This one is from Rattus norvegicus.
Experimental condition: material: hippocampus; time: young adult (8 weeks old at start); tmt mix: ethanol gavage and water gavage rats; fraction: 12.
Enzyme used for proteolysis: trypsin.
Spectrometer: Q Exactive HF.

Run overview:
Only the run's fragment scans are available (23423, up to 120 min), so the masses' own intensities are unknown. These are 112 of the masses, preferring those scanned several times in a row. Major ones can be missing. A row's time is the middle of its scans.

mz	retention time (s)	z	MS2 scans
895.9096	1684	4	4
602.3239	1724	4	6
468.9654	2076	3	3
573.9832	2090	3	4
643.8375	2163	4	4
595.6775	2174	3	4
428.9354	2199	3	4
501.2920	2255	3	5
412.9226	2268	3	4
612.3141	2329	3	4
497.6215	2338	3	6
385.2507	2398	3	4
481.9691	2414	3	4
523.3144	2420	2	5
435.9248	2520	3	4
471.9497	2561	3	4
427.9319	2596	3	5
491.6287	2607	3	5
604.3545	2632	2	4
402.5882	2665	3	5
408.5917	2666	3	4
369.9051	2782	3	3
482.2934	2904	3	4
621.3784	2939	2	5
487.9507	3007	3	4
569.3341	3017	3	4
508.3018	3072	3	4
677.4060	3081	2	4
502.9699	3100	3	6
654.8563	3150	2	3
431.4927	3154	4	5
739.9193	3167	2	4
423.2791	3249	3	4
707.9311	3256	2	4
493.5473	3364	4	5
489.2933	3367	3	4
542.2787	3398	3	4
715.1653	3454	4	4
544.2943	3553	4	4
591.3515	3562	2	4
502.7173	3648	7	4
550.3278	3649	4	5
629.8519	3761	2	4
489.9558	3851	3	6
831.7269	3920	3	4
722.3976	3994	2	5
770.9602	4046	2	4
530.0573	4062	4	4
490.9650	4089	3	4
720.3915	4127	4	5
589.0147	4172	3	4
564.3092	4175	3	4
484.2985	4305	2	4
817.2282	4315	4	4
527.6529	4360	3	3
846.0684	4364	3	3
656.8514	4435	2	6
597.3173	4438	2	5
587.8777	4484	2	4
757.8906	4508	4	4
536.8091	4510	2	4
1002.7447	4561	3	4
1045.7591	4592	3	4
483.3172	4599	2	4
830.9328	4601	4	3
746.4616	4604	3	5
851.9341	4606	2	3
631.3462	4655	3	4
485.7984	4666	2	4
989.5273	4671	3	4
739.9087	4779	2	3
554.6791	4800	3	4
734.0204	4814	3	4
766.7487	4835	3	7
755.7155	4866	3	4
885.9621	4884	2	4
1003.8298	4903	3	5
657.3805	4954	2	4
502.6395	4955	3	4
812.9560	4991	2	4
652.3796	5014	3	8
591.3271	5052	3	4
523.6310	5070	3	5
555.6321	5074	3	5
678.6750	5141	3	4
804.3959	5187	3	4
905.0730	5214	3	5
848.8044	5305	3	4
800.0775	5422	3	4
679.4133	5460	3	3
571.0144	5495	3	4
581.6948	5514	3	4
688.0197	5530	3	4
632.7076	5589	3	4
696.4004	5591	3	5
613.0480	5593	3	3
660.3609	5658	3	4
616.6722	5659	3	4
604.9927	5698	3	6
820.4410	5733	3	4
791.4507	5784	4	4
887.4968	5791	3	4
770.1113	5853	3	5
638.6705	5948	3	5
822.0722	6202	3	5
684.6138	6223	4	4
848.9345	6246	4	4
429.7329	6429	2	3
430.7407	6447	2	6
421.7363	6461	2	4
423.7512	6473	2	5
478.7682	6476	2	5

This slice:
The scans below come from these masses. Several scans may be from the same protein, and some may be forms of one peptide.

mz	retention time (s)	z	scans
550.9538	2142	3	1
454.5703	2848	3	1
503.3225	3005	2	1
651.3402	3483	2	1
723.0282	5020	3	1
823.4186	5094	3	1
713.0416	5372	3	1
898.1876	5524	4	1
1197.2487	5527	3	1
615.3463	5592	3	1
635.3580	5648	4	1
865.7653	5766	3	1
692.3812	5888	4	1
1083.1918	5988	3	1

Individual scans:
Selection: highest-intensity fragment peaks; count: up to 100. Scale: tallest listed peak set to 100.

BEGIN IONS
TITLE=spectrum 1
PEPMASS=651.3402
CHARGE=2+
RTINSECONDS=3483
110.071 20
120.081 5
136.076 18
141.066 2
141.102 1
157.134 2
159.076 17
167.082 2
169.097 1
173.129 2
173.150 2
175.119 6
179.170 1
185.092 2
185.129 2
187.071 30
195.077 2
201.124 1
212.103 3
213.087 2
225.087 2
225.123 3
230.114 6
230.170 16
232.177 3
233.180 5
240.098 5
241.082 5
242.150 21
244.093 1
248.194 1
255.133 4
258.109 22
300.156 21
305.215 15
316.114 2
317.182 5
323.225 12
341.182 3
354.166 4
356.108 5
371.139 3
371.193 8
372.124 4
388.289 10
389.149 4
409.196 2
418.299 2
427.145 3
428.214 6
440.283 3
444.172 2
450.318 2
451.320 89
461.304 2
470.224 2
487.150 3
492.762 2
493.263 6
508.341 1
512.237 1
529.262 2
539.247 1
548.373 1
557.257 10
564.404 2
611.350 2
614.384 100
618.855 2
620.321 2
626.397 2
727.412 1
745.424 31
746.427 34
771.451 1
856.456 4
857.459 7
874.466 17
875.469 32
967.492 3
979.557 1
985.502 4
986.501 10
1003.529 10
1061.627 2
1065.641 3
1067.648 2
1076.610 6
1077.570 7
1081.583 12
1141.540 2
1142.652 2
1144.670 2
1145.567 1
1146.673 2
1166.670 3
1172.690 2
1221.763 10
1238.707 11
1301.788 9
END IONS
Peptide call: DALQEMYK[+304.2071]
Conf.: firm
Competing matches: none
Protein: 1-acylglycerol-3-phosphate O-acyltransferase 3 (Predicted), isoform CRA_b (Agpat3, A6JK33)
Ions assigned:
136.076 imm(Y)
157.134 internal AL-CO
159.076 a2
185.129 internal AL
187.071 b2
230.114 internal QE-CO
240.098 internal QE-H2O
242.150 internal LQ
258.109 internal QE
300.156 b3
305.215 cleaved tag
371.139 internal QEM-H2O
371.193 internal LQE
389.149 internal QEM
428.214 b4
451.320 y1
492.762 y5-H2O++
529.262 a5
539.247 b5-H2O
557.257 b5
614.384 y2
727.412 y3-H2O
745.424 y3
856.456 y4-H2O
874.466 y4
985.502 y5-NH3

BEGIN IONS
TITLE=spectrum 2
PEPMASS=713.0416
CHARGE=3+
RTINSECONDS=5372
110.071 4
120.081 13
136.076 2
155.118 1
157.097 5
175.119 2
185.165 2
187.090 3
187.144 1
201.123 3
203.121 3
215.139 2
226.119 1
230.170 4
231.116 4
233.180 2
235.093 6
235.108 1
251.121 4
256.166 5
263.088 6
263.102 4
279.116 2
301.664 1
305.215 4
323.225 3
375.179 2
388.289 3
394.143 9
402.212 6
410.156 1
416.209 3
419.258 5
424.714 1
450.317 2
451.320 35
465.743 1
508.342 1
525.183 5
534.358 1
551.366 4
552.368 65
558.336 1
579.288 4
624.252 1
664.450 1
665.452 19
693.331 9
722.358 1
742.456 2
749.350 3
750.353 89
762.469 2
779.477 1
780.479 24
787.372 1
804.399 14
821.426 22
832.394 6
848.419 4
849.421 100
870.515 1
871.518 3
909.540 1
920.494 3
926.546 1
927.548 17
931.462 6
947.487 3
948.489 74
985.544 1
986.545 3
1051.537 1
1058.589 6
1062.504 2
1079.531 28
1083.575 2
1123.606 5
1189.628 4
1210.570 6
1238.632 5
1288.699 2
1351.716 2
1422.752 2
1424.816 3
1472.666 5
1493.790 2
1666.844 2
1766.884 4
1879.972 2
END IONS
Peptide call: [+304.2071]-NC[+57.0215]NGVVMMFDITK[+304.2071]
Conf.: firm
Competing matches: none
Protein: Rab-like protein 6 (Rabl6, A6JT87)
Ions assigned:
120.081 imm(F)
157.097 internal GV
187.144 internal IT-CO
203.121 internal VM-CO
215.139 internal IT
231.116 internal VM
235.093 internal MM-CO
235.108 internal FD-CO
251.121 internal MF-CO
256.166 internal GVV
263.088 internal MM
263.102 internal FD
279.116 internal MF
305.215 cleaved tag
394.143 internal MFD
410.156 internal MMF
419.258 b1
451.320 y1
525.183 internal MMFD
534.358 y2-H2O
552.368 y2
579.288 b2
665.452 y3
693.331 b3
722.358 a4
750.353 b4
762.469 y4-H2O
780.479 y4
821.426 a5
832.394 b5-NH3
849.421 b5
909.540 y5-H2O
920.494 a6
927.548 y5
931.462 b6-NH3
948.489 b6
1051.537 a7
1058.589 y6
1062.504 b7-NH3
1079.531 b7
1189.628 y7
1210.570 b8
1288.699 y8
1472.666 b10

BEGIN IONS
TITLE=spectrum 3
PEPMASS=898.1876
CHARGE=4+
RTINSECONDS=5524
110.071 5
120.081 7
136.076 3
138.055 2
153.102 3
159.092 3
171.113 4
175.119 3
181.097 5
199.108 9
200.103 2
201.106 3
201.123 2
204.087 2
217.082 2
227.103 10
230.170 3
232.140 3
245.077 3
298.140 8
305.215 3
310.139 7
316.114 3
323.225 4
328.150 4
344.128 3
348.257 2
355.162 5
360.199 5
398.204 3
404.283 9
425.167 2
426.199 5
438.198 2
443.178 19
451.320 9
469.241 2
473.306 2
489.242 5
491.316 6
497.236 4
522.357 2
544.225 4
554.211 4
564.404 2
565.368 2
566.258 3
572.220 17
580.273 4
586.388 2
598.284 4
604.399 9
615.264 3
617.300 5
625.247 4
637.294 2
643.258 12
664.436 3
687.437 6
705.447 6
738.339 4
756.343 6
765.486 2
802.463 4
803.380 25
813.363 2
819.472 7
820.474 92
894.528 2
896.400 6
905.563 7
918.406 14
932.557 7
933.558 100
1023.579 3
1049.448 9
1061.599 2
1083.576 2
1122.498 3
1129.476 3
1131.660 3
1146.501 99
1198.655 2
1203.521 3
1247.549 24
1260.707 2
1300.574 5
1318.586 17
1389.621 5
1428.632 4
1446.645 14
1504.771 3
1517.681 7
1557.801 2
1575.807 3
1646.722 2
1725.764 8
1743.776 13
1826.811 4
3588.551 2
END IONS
Peptide call: [+304.2071]-VSLTDIPTEDEALGTPEAGAATPMDWQEQGR
Conf.: firm
Competing matches: none
Protein: Striated muscle-specific serine/threonine-protein kinase (Speg, Q63638)
Ions assigned:
159.092 imm(W)
171.113 internal LG
175.119 y1
181.097 internal PT-H2O
199.108 internal PT
200.103 internal AGA
201.123 internal SL
217.082 internal TD
227.103 internal PE
232.140 y2
245.077 internal ED
298.140 internal PEA
305.215 cleaved tag
310.139 internal PTE-H2O
316.114 internal DEA
328.150 internal PTE
344.128 internal PMD
355.162 internal PEAG
360.199 y3
404.283 b1
426.199 internal PEAGA
443.178 internal PTED
473.306 b2-H2O
489.242 y4
491.316 b2
497.236 internal PEAGAA
572.220 internal PTEDE
586.388 b3-H2O
604.399 b3
617.300 y5
643.258 internal PTEDEA
687.437 b4-H2O
705.447 b4
802.463 b5-H2O
803.380 y6
820.474 b5
905.563 a6
918.406 y7
933.558 b6
1049.448 y8
1129.476 y9-NH3
1131.660 b8
1146.501 y9
1247.549 y10
1260.707 b9
1300.574 y11-H2O
1318.586 y11
1389.621 y12
1428.632 y13-H2O
1446.645 y13
1504.771 b11
1517.681 y14
1557.801 b12-H2O
1575.807 b12
1646.722 y15
1725.764 y16-H2O
1743.776 y16
1826.811 y17-H2O

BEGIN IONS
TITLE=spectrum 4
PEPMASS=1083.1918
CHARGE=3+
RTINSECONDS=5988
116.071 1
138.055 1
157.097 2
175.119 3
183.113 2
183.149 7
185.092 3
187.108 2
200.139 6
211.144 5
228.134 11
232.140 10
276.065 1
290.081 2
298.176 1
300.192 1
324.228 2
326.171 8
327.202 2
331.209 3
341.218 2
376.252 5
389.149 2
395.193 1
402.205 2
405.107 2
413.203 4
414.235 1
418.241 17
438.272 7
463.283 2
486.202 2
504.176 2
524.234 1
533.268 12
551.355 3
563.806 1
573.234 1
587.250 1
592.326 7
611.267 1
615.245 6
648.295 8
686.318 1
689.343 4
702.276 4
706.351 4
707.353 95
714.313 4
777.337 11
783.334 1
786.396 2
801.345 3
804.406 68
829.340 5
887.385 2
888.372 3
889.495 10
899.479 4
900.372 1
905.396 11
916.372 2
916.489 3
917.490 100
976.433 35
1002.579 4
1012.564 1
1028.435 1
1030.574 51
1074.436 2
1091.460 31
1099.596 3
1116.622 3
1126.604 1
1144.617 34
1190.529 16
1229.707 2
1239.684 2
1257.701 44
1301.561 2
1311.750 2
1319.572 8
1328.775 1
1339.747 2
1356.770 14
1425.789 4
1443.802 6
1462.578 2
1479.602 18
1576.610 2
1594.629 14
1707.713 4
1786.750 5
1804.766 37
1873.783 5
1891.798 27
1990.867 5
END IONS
Peptide call: [+304.2071]-ASEDPLLNLVSPLDC[+57.0215]EVDAQEDDSVGR
Conf.: firm
Competing matches: none
Protein: Aminopeptidase-like 1 (Npepl1, A0A8I5Y6D5)
Ions assigned:
157.097 internal VG
175.119 y1
183.149 internal PL-CO
185.092 internal SP
187.108 internal VS
200.139 internal LN-CO
211.144 internal PL
228.134 internal LN
232.140 y2
276.065 internal DC[+57.0215]
290.081 internal C[+57.0215]E
298.176 internal SPL
300.192 internal LVS
324.228 internal PLL
326.171 internal DPL
327.202 internal NLV
331.209 y3
341.218 internal LLN
376.252 b1
389.149 internal LDC[+57.0215]
405.107 internal DC[+57.0215]E
413.203 internal SPLD
414.235 internal NLVS
418.241 y4
438.272 internal PLLN
463.283 b2
486.202 internal PLDC[+57.0215]
504.176 internal DC[+57.0215]EV
533.268 y5
551.355 internal PLLNL
587.250 y11-NH3++
592.326 b3
615.245 internal PLDC[+57.0215]E
648.295 y6
689.343 b4-H2O
707.353 b4
714.313 internal PLDC[+57.0215]EV
777.337 y7
786.396 b5-H2O
804.406 b5
887.385 y8-H2O
888.372 y8-NH3
889.495 a6
899.479 b6-H2O
905.396 y8
917.490 b6
976.433 y9
1002.579 a7
1012.564 b7-H2O
1030.574 b7
1074.436 y10-NH3
1091.460 y10
1116.622 a8
1126.604 b8-H2O
1144.617 b8
1190.529 y11
1229.707 a9
1239.684 b9-H2O
1257.701 b9
1301.561 y12-H2O
1319.572 y12
1328.775 a10
1339.747 b10-NH3
1356.770 b10
1425.789 b11-H2O
1443.802 b11
1462.578 y13-NH3
1479.602 y13
1576.610 y14-H2O
1594.629 y14
1707.713 y15
1786.750 y16-H2O
1804.766 y16
1873.783 y17-H2O
1891.798 y17
1990.867 y18

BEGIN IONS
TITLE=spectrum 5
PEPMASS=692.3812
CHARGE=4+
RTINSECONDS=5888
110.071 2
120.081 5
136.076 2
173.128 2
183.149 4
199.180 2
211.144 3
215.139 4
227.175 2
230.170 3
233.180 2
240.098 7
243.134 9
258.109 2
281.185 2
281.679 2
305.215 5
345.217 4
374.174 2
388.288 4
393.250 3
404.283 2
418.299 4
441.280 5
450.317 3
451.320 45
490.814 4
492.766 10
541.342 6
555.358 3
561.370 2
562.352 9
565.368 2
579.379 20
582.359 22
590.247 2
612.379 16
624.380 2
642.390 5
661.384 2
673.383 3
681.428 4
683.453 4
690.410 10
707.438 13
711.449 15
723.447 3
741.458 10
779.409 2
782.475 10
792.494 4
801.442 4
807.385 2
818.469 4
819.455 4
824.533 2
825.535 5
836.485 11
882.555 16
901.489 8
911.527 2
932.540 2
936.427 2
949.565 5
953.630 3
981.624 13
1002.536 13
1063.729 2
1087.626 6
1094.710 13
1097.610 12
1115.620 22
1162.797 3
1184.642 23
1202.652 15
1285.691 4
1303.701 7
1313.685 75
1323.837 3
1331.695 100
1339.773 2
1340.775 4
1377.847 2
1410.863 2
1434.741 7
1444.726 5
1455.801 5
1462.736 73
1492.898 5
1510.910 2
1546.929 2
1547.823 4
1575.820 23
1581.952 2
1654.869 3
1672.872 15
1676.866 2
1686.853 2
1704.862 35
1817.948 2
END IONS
Peptide call: [+304.2071]-LHSVC[+57.0215]TLSEMLEILEQQK[+304.2071]
Conf.: firm
Competing matches: none
Protein: Uridine 5'-monophosphate synthase (Umps, A0ABK0M2N2)
Ions assigned:
110.071 imm(H)
199.180 internal IL-CO
215.139 internal TL
227.175 internal IL
240.098 internal EQ-H2O
243.134 internal LE
258.109 internal EQ
281.679 y2-NH3++
305.215 cleaved tag
374.174 internal EML
418.299 b1
451.320 y1
492.766 b6-H2O++
555.358 b2
561.370 y2-H2O
562.352 y2-NH3
579.379 y2
624.380 b3-H2O
642.390 b3
690.410 y3-NH3
707.438 y3
723.447 b4-H2O
741.458 b4
779.409 b11-H2O++
818.469 y4-H2O
819.455 y4-NH3
836.485 y4
901.489 b5
932.540 y5-NH3
949.565 y5
1002.536 b6
1087.626 a7
1097.610 b7-H2O
1115.620 b7
1184.642 b8-H2O
1202.652 b8
1303.701 a9
1313.685 b9-H2O
1331.695 b9
1434.741 a10
1444.726 b10-H2O
1462.736 b10
1547.823 y10-NH3
1575.820 b11
1676.866 a12
1686.853 b12-H2O
1704.862 b12
1817.948 b13

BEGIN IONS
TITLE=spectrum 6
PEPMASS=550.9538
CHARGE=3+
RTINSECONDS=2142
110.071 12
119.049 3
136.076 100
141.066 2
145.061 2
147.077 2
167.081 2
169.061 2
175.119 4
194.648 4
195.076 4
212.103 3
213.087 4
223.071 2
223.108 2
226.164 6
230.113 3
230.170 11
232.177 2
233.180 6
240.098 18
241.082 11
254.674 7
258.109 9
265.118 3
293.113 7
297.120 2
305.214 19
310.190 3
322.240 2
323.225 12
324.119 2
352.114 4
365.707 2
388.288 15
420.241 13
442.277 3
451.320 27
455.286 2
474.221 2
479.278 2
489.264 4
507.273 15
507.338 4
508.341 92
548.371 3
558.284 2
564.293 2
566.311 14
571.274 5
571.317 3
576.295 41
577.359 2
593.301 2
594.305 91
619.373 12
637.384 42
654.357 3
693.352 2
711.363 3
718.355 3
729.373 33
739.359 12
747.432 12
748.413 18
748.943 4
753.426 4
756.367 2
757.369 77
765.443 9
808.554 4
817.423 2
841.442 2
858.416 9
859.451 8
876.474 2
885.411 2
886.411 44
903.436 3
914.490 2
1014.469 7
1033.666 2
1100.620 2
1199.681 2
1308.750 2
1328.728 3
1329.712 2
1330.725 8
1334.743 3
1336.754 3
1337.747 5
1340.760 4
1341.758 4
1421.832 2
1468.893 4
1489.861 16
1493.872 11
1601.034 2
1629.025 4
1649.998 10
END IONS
Peptide call: [+304.2071]-DSSYEQEGK[+304.2071]
Conf.: firm
Competing matches: none
Protein: Metabotropic glutamate receptor 8 (Grm8, P70579)
Ions assigned:
136.076 imm(Y)
226.164 y1++
230.113 internal EQ-CO
240.098 internal EQ-H2O
254.674 y2++
258.109 internal EQ
265.118 internal YE-CO
293.113 internal YE
305.214 cleaved tag
310.190 y3-H2O++
420.241 b1
451.320 y1
479.278 a2
489.264 b2-H2O
507.273 b2
508.341 y2
566.311 a3
576.295 b3-H2O
594.305 b3
619.373 y3-H2O
637.384 y3
729.373 a4
739.359 b4-H2O
747.432 y4-H2O
748.413 y4-NH3
757.369 b4
765.443 y4
858.416 a5
876.474 y5-H2O
886.411 b5
1014.469 b6

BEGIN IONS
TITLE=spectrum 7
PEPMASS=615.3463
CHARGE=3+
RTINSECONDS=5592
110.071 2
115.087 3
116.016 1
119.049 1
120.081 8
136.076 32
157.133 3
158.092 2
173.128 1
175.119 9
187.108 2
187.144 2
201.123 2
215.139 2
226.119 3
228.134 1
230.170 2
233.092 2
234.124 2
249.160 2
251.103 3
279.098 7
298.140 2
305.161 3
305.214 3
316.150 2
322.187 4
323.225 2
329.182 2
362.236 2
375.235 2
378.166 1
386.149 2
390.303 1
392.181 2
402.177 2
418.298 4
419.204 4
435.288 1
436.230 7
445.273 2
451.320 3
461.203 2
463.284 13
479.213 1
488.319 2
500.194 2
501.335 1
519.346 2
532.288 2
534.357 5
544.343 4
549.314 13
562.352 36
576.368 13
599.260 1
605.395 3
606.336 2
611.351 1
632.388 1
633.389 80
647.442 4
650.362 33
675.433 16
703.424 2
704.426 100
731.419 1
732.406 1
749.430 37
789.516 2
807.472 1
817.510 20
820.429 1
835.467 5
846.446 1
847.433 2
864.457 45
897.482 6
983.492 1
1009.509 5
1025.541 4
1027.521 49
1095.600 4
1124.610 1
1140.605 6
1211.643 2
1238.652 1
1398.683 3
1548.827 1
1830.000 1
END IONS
Peptide call: [+304.2071]-GTVAAIYDVTLNFR
Conf.: firm
Competing matches: none
Protein: 1-acylglycerol-3-phosphate O-acyltransferase 3 (Predicted), isoform CRA_b (Agpat3, A6JK33)
Ions assigned:
120.081 imm(F)
136.076 imm(Y)
158.092 y1-NH3
173.128 internal TV-CO
175.119 y1
187.144 internal TL-CO
201.123 internal TV
215.139 internal TL
228.134 internal LN
251.103 internal YD-CO
279.098 internal YD
298.140 internal DVT-H2O
305.161 y2-NH3
305.214 cleaved tag
316.150 internal DVT
322.187 y2
329.182 internal TLN
362.236 b1
378.166 internal YDV
392.181 internal IYD
419.204 y3-NH3
435.288 a2
436.230 y3
445.273 b2-H2O
463.284 b2
479.213 internal YDVT
532.288 y4-NH3
534.357 a3
544.343 b3-H2O
549.314 y4
562.352 b3
605.395 a4
633.389 b4
650.362 y5
704.426 b5
731.419 y6-H2O
732.406 y6-NH3
749.430 y6
789.516 a6
817.510 b6
846.446 y7-H2O
847.433 y7-NH3
864.457 y7
1009.509 y8-H2O
1027.521 y8
1095.600 b8
1140.605 y9
1211.643 y10

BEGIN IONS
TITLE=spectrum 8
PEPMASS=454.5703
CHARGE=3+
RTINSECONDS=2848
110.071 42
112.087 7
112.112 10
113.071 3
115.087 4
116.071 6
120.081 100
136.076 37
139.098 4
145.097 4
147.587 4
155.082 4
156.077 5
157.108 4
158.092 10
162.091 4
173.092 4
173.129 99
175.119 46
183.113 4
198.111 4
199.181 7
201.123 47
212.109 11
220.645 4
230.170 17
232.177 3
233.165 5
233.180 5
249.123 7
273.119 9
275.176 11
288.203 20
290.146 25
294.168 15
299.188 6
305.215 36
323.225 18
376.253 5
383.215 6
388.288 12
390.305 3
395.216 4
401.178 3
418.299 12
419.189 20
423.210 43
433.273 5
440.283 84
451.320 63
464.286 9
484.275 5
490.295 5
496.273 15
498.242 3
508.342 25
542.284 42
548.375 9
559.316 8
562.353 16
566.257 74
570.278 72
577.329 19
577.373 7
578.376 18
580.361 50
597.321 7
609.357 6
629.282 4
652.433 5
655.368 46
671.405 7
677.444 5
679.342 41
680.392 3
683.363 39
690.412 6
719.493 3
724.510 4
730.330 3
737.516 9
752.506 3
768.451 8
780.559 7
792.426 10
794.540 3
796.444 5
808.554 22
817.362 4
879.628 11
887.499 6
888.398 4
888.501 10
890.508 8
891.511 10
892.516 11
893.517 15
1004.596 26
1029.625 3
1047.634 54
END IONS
Peptide call: RHEFLIFEDR
Conf.: firm
Competing matches: none
Protein: Uridine 5'-monophosphate synthase (Umps, A0ABK0M2N2)
Ions assigned:
110.071 imm(H)
112.087 imm(R-NH3)
120.081 imm(F)
147.587 b2++
157.108 y1-H2O
158.092 y1-NH3
175.119 y1
212.109 b3++
273.119 y2-NH3
290.146 y2
294.168 b2
395.216 a3
401.178 y3-H2O
419.189 y3
423.210 b3
542.284 a4
566.257 y4
570.278 b4
655.368 a5
679.342 y5
683.363 b5
768.451 a6
792.426 y6
796.444 b6

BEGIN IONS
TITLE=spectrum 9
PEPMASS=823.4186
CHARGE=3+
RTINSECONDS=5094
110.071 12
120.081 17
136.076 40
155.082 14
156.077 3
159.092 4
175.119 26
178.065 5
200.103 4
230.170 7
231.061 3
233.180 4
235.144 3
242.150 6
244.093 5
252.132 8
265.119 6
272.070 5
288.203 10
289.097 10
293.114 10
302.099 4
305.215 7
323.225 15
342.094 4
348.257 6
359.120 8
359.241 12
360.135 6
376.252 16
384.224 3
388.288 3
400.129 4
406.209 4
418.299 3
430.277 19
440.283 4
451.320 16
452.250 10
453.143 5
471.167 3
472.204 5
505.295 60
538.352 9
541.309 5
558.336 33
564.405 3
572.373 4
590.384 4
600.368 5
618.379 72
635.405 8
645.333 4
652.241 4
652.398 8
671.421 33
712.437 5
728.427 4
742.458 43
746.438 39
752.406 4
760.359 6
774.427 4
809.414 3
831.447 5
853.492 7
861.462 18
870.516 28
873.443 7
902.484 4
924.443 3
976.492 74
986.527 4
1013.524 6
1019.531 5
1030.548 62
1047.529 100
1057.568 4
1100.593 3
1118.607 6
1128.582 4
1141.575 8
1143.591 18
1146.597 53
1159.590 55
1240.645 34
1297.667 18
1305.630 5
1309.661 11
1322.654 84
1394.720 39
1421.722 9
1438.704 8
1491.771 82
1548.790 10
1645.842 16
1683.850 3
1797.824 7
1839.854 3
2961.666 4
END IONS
Peptide call: [+304.2071]-AELQDDAVYEC[+57.0215]QAIQAAIR
Conf.: firm
Competing matches: none
Protein: Kirre like nephrin family adhesion molecule 3 (Kirrel3, A0A8I5ZQV3)
Ions assigned:
136.076 imm(Y)
175.119 y1
200.103 internal QA
231.061 internal DD
242.150 internal LQ
244.093 internal QD
265.119 internal YE-CO
288.203 y2
289.097 internal C[+57.0215]Q
293.114 internal YE
302.099 internal DDA
305.215 cleaved tag
348.257 a1
359.120 internal QDD
359.241 y3
360.135 internal C[+57.0215]QA
376.252 b1
384.224 internal AIQA
430.277 y4
453.143 internal YEC[+57.0215]
472.204 internal LQDD
505.295 b2
541.309 y5-NH3
558.336 y5
590.384 a3
600.368 b3-H2O
618.379 b3
671.421 y6
728.427 b4-H2O
742.458 y7
746.438 b4
853.492 y8-NH3
861.462 b5
870.516 y8
976.492 b6
1013.524 y9-NH3
1019.531 a7
1030.548 y9
1047.529 b7
1118.607 a8
1128.582 b8-H2O
1141.575 y10-H2O
1146.597 b8
1159.590 y10
1305.630 y11-NH3
1309.661 b9
1322.654 y11
1421.722 y12
1438.704 b10
1797.824 b13

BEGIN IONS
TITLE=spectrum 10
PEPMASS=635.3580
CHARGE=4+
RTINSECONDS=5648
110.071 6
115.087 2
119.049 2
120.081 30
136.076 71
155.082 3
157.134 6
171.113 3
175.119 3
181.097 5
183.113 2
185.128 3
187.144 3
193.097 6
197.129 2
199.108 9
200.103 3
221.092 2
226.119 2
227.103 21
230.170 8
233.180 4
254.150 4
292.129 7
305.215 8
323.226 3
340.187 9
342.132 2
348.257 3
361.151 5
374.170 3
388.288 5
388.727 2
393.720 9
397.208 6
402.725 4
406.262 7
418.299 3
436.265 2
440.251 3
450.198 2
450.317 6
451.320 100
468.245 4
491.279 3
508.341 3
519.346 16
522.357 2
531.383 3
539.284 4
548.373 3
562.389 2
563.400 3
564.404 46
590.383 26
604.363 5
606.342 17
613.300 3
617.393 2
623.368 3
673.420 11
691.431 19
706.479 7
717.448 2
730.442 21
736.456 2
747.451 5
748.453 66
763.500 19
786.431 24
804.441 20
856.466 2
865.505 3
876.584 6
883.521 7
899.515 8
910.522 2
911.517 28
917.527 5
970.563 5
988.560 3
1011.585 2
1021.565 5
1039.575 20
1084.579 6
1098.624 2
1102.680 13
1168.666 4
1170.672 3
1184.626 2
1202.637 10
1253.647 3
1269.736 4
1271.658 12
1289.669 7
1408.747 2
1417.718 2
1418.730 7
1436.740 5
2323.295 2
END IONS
Peptide call: [+304.2071]-TLATGYQYSFPELGAALK[+304.2071]
Conf.: firm
Competing matches: none
Protein: Short chain dehydrogenase/reductase family 39U, member 1 (Sdr39u1, A0A8I6AMY4)
Ions assigned:
120.081 imm(F)
136.076 imm(Y)
157.134 internal LA-CO
171.113 internal LG
185.128 internal LA
193.097 internal GY-CO
199.108 internal PE-CO
200.103 internal GAA
221.092 internal GY
227.103 internal PE
292.129 internal YQ
305.215 cleaved tag
340.187 internal PEL
374.170 internal FPE
397.208 internal PELG
406.262 b1
450.198 internal TGYQ
451.320 y1
468.245 internal PELGA
519.346 b2
539.284 internal PELGAA
562.389 a3
564.404 y2
590.383 b3
673.420 b4-H2O
691.431 b4
706.479 y4
730.442 b5-H2O
748.453 b5
763.500 y5
876.584 y6
883.521 a6
911.517 b6
1011.585 a7
1021.565 b7-H2O
1039.575 b7
1102.680 y8
1184.626 b8-H2O
1202.637 b8
1271.658 b9-H2O
1289.669 b9
1408.747 a10
1418.730 b10-H2O
1436.740 b10

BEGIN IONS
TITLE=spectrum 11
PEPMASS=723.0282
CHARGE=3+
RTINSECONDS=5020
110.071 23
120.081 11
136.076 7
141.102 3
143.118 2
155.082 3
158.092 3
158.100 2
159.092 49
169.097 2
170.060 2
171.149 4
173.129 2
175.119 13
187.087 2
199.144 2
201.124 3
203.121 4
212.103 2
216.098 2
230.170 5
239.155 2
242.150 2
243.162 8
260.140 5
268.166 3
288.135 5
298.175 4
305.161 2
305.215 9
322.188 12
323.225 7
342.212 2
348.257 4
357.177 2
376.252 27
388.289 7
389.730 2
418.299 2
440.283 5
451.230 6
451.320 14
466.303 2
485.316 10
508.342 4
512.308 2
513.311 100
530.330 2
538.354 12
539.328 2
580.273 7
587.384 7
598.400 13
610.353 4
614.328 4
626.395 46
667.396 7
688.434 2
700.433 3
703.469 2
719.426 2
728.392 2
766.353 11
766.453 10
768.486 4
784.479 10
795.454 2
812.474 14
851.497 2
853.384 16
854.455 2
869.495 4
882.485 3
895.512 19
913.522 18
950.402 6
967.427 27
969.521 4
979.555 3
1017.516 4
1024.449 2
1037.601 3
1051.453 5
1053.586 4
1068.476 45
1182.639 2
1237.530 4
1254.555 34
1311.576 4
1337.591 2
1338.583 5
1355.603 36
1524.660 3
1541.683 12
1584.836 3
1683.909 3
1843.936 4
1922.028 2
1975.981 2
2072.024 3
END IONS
Peptide call: [+304.2071]-AHLWTWTNSWEEFR
Conf.: firm
Competing matches: none
Protein: N-acetylgalactosamine-6-sulfatase (Galns, Q32KJ6)
Ions assigned:
110.071 imm(H)
120.081 imm(F)
158.092 y1-NH3
159.092 imm(W)
175.119 y1
216.098 internal TN
260.140 internal WT-CO
288.135 internal WT
305.161 y2-NH3
305.215 cleaved tag
322.188 y2
348.257 a1
376.252 b1
451.230 y3
485.316 a2
513.311 b2
580.273 y4
598.400 a3
626.395 b3
766.353 y5
784.479 a4
812.474 b4
853.384 y6
895.512 b5-H2O
913.522 b5
950.402 y7-NH3
967.427 y7
1051.453 y8-NH3
1068.476 y8
1182.639 b7-H2O
1237.530 y9-NH3
1254.555 y9
1337.591 y10-H2O
1338.583 y10-NH3
1355.603 y10
1524.660 y11-NH3
1541.683 y11

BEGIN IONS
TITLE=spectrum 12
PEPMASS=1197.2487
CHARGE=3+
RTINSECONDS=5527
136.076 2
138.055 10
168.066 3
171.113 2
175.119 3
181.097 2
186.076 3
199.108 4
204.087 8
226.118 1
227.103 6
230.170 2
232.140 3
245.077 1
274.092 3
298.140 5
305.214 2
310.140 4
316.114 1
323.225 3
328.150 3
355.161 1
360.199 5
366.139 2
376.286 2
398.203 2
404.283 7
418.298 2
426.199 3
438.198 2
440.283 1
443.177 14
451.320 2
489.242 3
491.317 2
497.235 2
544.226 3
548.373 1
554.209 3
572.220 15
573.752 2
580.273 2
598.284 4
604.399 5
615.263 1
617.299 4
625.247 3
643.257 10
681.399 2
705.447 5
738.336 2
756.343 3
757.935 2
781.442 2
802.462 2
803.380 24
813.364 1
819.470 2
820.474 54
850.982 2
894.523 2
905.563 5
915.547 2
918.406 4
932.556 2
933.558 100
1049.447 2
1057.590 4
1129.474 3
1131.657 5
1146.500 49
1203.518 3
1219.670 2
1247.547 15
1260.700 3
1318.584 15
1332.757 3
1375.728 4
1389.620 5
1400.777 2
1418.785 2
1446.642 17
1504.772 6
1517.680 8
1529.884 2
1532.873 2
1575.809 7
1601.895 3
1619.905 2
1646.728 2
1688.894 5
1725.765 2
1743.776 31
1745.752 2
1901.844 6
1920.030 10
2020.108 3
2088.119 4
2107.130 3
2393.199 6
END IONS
The same neutral mass as scan 3, at another charge and at about the same time. Recurring here: scan 3's y9, y10, y11, y12, y13, y14, y15 and y16.
Peptide call: [+304.2071]-VSLTDIPTEDEALGTPEAGAATPMDWQEQGR
Conf.: firm
Competing matches: none
Protein: Striated muscle-specific serine/threonine-protein kinase (Speg, Q63638)
Ions assigned:
171.113 internal LG
175.119 y1
181.097 internal PT-H2O
199.108 internal PT
227.103 internal PE
232.140 y2
245.077 internal ED
298.140 internal PEA
305.214 cleaved tag
310.140 internal PTE-H2O
316.114 internal DEA
328.150 internal PTE
355.161 internal PEAG
360.199 y3
376.286 a1
404.283 b1
426.199 internal PEAGA
443.177 internal PTED
489.242 y4
491.317 b2
497.235 internal PEAGAA
572.220 internal PTEDE
573.752 y9++
604.399 b3
617.299 y5
643.257 internal PTEDEA
705.447 b4
802.462 b5-H2O
803.380 y6
820.474 b5
905.563 a6
915.547 b6-H2O
918.406 y7
933.558 b6
1049.447 y8
1129.474 y9-NH3
1131.657 b8
1146.500 y9
1247.547 y10
1260.700 b9
1318.584 y11
1375.728 b10
1389.620 y12
1446.642 y13
1504.772 b11
1517.680 y14
1575.809 b12
1646.728 y15
1688.894 b13
1725.765 y16-H2O
1743.776 y16
1901.844 y18

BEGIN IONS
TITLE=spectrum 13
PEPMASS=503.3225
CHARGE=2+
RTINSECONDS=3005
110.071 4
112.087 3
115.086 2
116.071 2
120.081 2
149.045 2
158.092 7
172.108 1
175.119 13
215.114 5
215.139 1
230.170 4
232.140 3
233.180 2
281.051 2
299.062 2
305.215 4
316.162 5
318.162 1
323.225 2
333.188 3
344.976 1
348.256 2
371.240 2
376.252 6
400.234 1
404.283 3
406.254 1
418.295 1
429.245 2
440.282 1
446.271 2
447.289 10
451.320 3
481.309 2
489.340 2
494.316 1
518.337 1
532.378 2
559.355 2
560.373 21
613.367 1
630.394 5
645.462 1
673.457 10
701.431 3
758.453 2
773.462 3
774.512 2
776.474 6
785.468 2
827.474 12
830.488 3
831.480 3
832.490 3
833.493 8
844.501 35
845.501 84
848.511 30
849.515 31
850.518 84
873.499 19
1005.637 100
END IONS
Peptide call: [+304.2071]-AALLTGR
Conf.: firm
Competing matches: none
Protein: N-acetylgalactosamine-6-sulfatase (Galns, Q32KJ6)
Ions assigned:
112.087 imm(R-NH3)
158.092 y1-NH3
175.119 y1
215.114 y2-NH3
232.140 y2
305.215 cleaved tag
316.162 y3-NH3
333.188 y3
348.256 a1
376.252 b1
429.245 y4-NH3
446.271 y4
447.289 b2
494.316 precursor-H2O++
532.378 a3
559.355 y5
560.373 b3
613.367 y6-NH3
630.394 y6
645.462 a4
673.457 b4
1005.637 precursor

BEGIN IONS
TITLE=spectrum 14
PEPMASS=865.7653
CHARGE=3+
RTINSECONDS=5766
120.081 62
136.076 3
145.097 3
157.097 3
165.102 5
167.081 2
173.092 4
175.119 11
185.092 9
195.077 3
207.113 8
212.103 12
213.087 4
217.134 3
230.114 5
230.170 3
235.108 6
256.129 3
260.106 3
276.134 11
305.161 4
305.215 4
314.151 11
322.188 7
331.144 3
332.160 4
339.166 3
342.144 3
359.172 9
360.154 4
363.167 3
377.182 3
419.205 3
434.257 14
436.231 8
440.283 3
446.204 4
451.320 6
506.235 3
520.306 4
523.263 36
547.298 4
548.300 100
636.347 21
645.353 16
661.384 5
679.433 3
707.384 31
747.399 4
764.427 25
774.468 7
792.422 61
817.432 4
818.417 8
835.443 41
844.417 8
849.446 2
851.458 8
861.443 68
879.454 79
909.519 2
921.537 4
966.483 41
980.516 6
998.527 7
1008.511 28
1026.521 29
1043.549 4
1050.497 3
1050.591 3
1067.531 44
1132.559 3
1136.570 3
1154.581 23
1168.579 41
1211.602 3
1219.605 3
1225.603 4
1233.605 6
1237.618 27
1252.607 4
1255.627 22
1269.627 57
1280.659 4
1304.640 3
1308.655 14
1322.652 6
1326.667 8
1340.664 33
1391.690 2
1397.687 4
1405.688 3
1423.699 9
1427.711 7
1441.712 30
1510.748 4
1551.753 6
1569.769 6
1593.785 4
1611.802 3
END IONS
Peptide call: [+304.2071]-ENPFSFQTATTTMQAISNFR
Conf.: firm
Competing matches: none
Protein: Isoform 2 of NMDA receptor synaptonuclear signaling and neuronal migration factor (Nsmf, Q9EPI6-2)
Ions assigned:
120.081 imm(F)
145.097 internal TA-CO
173.092 internal TA
175.119 y1
207.113 internal FS-CO
212.103 internal NP
230.114 internal QT
235.108 internal FS
260.106 internal MQ
276.134 internal FQ
305.161 y2-NH3
305.215 cleaved tag
314.151 internal PFS-H2O
322.188 y2
331.144 internal MQA
332.160 internal PFS
359.172 internal NPF
363.167 internal SFQ
377.182 internal FQT
419.205 y3-NH3
434.257 b1
436.231 y3
446.204 internal NPFS
506.235 y4-NH3
520.306 a2
523.263 y4
548.300 b2
636.347 y5
645.353 b3
707.384 y6
764.427 a4
792.422 b4
817.432 y7-H2O
818.417 y7-NH3
835.443 y7
851.458 a5
861.443 b5-H2O
879.454 b5
966.483 y8
998.527 a6
1008.511 b6-H2O
1026.521 b6
1050.497 y9-NH3
1067.531 y9
1136.570 b7-H2O
1154.581 b7
1168.579 y10
1237.618 b8-H2O
1252.607 y11-NH3
1255.627 b8
1269.627 y11
1308.655 b9-H2O
1322.652 y12-H2O
1326.667 b9
1340.664 y12
1423.699 y13-H2O
1427.711 b10
1441.712 y13
1510.748 b11-H2O
1551.753 y14-H2O
1569.769 y14
1611.802 b12-H2O

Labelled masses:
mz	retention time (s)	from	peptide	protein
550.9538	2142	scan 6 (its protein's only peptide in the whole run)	[+304.2071]-DSSYEQEGK[+304.2071]	Grm8 (rests on one peptide)
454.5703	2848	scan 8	RHEFLIFEDR	Umps
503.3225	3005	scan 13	[+304.2071]-AALLTGR	Galns
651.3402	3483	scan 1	DALQEMYK[+304.2071]	Agpat3
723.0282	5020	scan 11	[+304.2071]-AHLWTWTNSWEEFR	Galns
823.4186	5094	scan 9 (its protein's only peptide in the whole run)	[+304.2071]-AELQDDAVYEC[+57.0215]QAIQAAIR	Kirrel3 (rests on one peptide)
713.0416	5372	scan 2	[+304.2071]-NC[+57.0215]NGVVMMFDITK[+304.2071]	Rabl6
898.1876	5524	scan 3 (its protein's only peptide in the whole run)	[+304.2071]-VSLTDIPTEDEALGTPEAGAATPMDWQEQGR	Speg (rests on one peptide)
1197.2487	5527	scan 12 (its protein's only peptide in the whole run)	[+304.2071]-VSLTDIPTEDEALGTPEAGAATPMDWQEQGR	Speg (rests on one peptide)
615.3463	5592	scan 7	[+304.2071]-GTVAAIYDVTLNFR	Agpat3
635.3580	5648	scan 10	[+304.2071]-TLATGYQYSFPELGAALK[+304.2071]	Sdr39u1
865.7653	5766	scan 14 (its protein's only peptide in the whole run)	[+304.2071]-ENPFSFQTATTTMQAISNFR	Nsmf (rests on one peptide)
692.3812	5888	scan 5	[+304.2071]-LHSVC[+57.0215]TLSEMLEILEQQK[+304.2071]	Umps
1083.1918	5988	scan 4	[+304.2071]-ASEDPLLNLVSPLDC[+57.0215]EVDAQEDDSVGR	Npepl1

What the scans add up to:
- Scans 1 and 7: 2 peptides of 1-acylglycerol-3-phosphate O-acyltransferase 3 (Predicted), isoform CRA_b (Agpat3, A6JK33). These scans cover residues 220-233 and 282-289 of its 376 residues.
- Scans 5 and 8: 2 peptides of Uridine 5'-monophosphate synthase (Umps, A0ABK0M2N2). These scans cover residues 170-187 and 304-313 of its 494 residues.
- Scans 11 and 13: 2 peptides of N-acetylgalactosamine-6-sulfatase (Galns, Q32KJ6). These scans cover residues 85-91 and 402-415 of its 524 residues.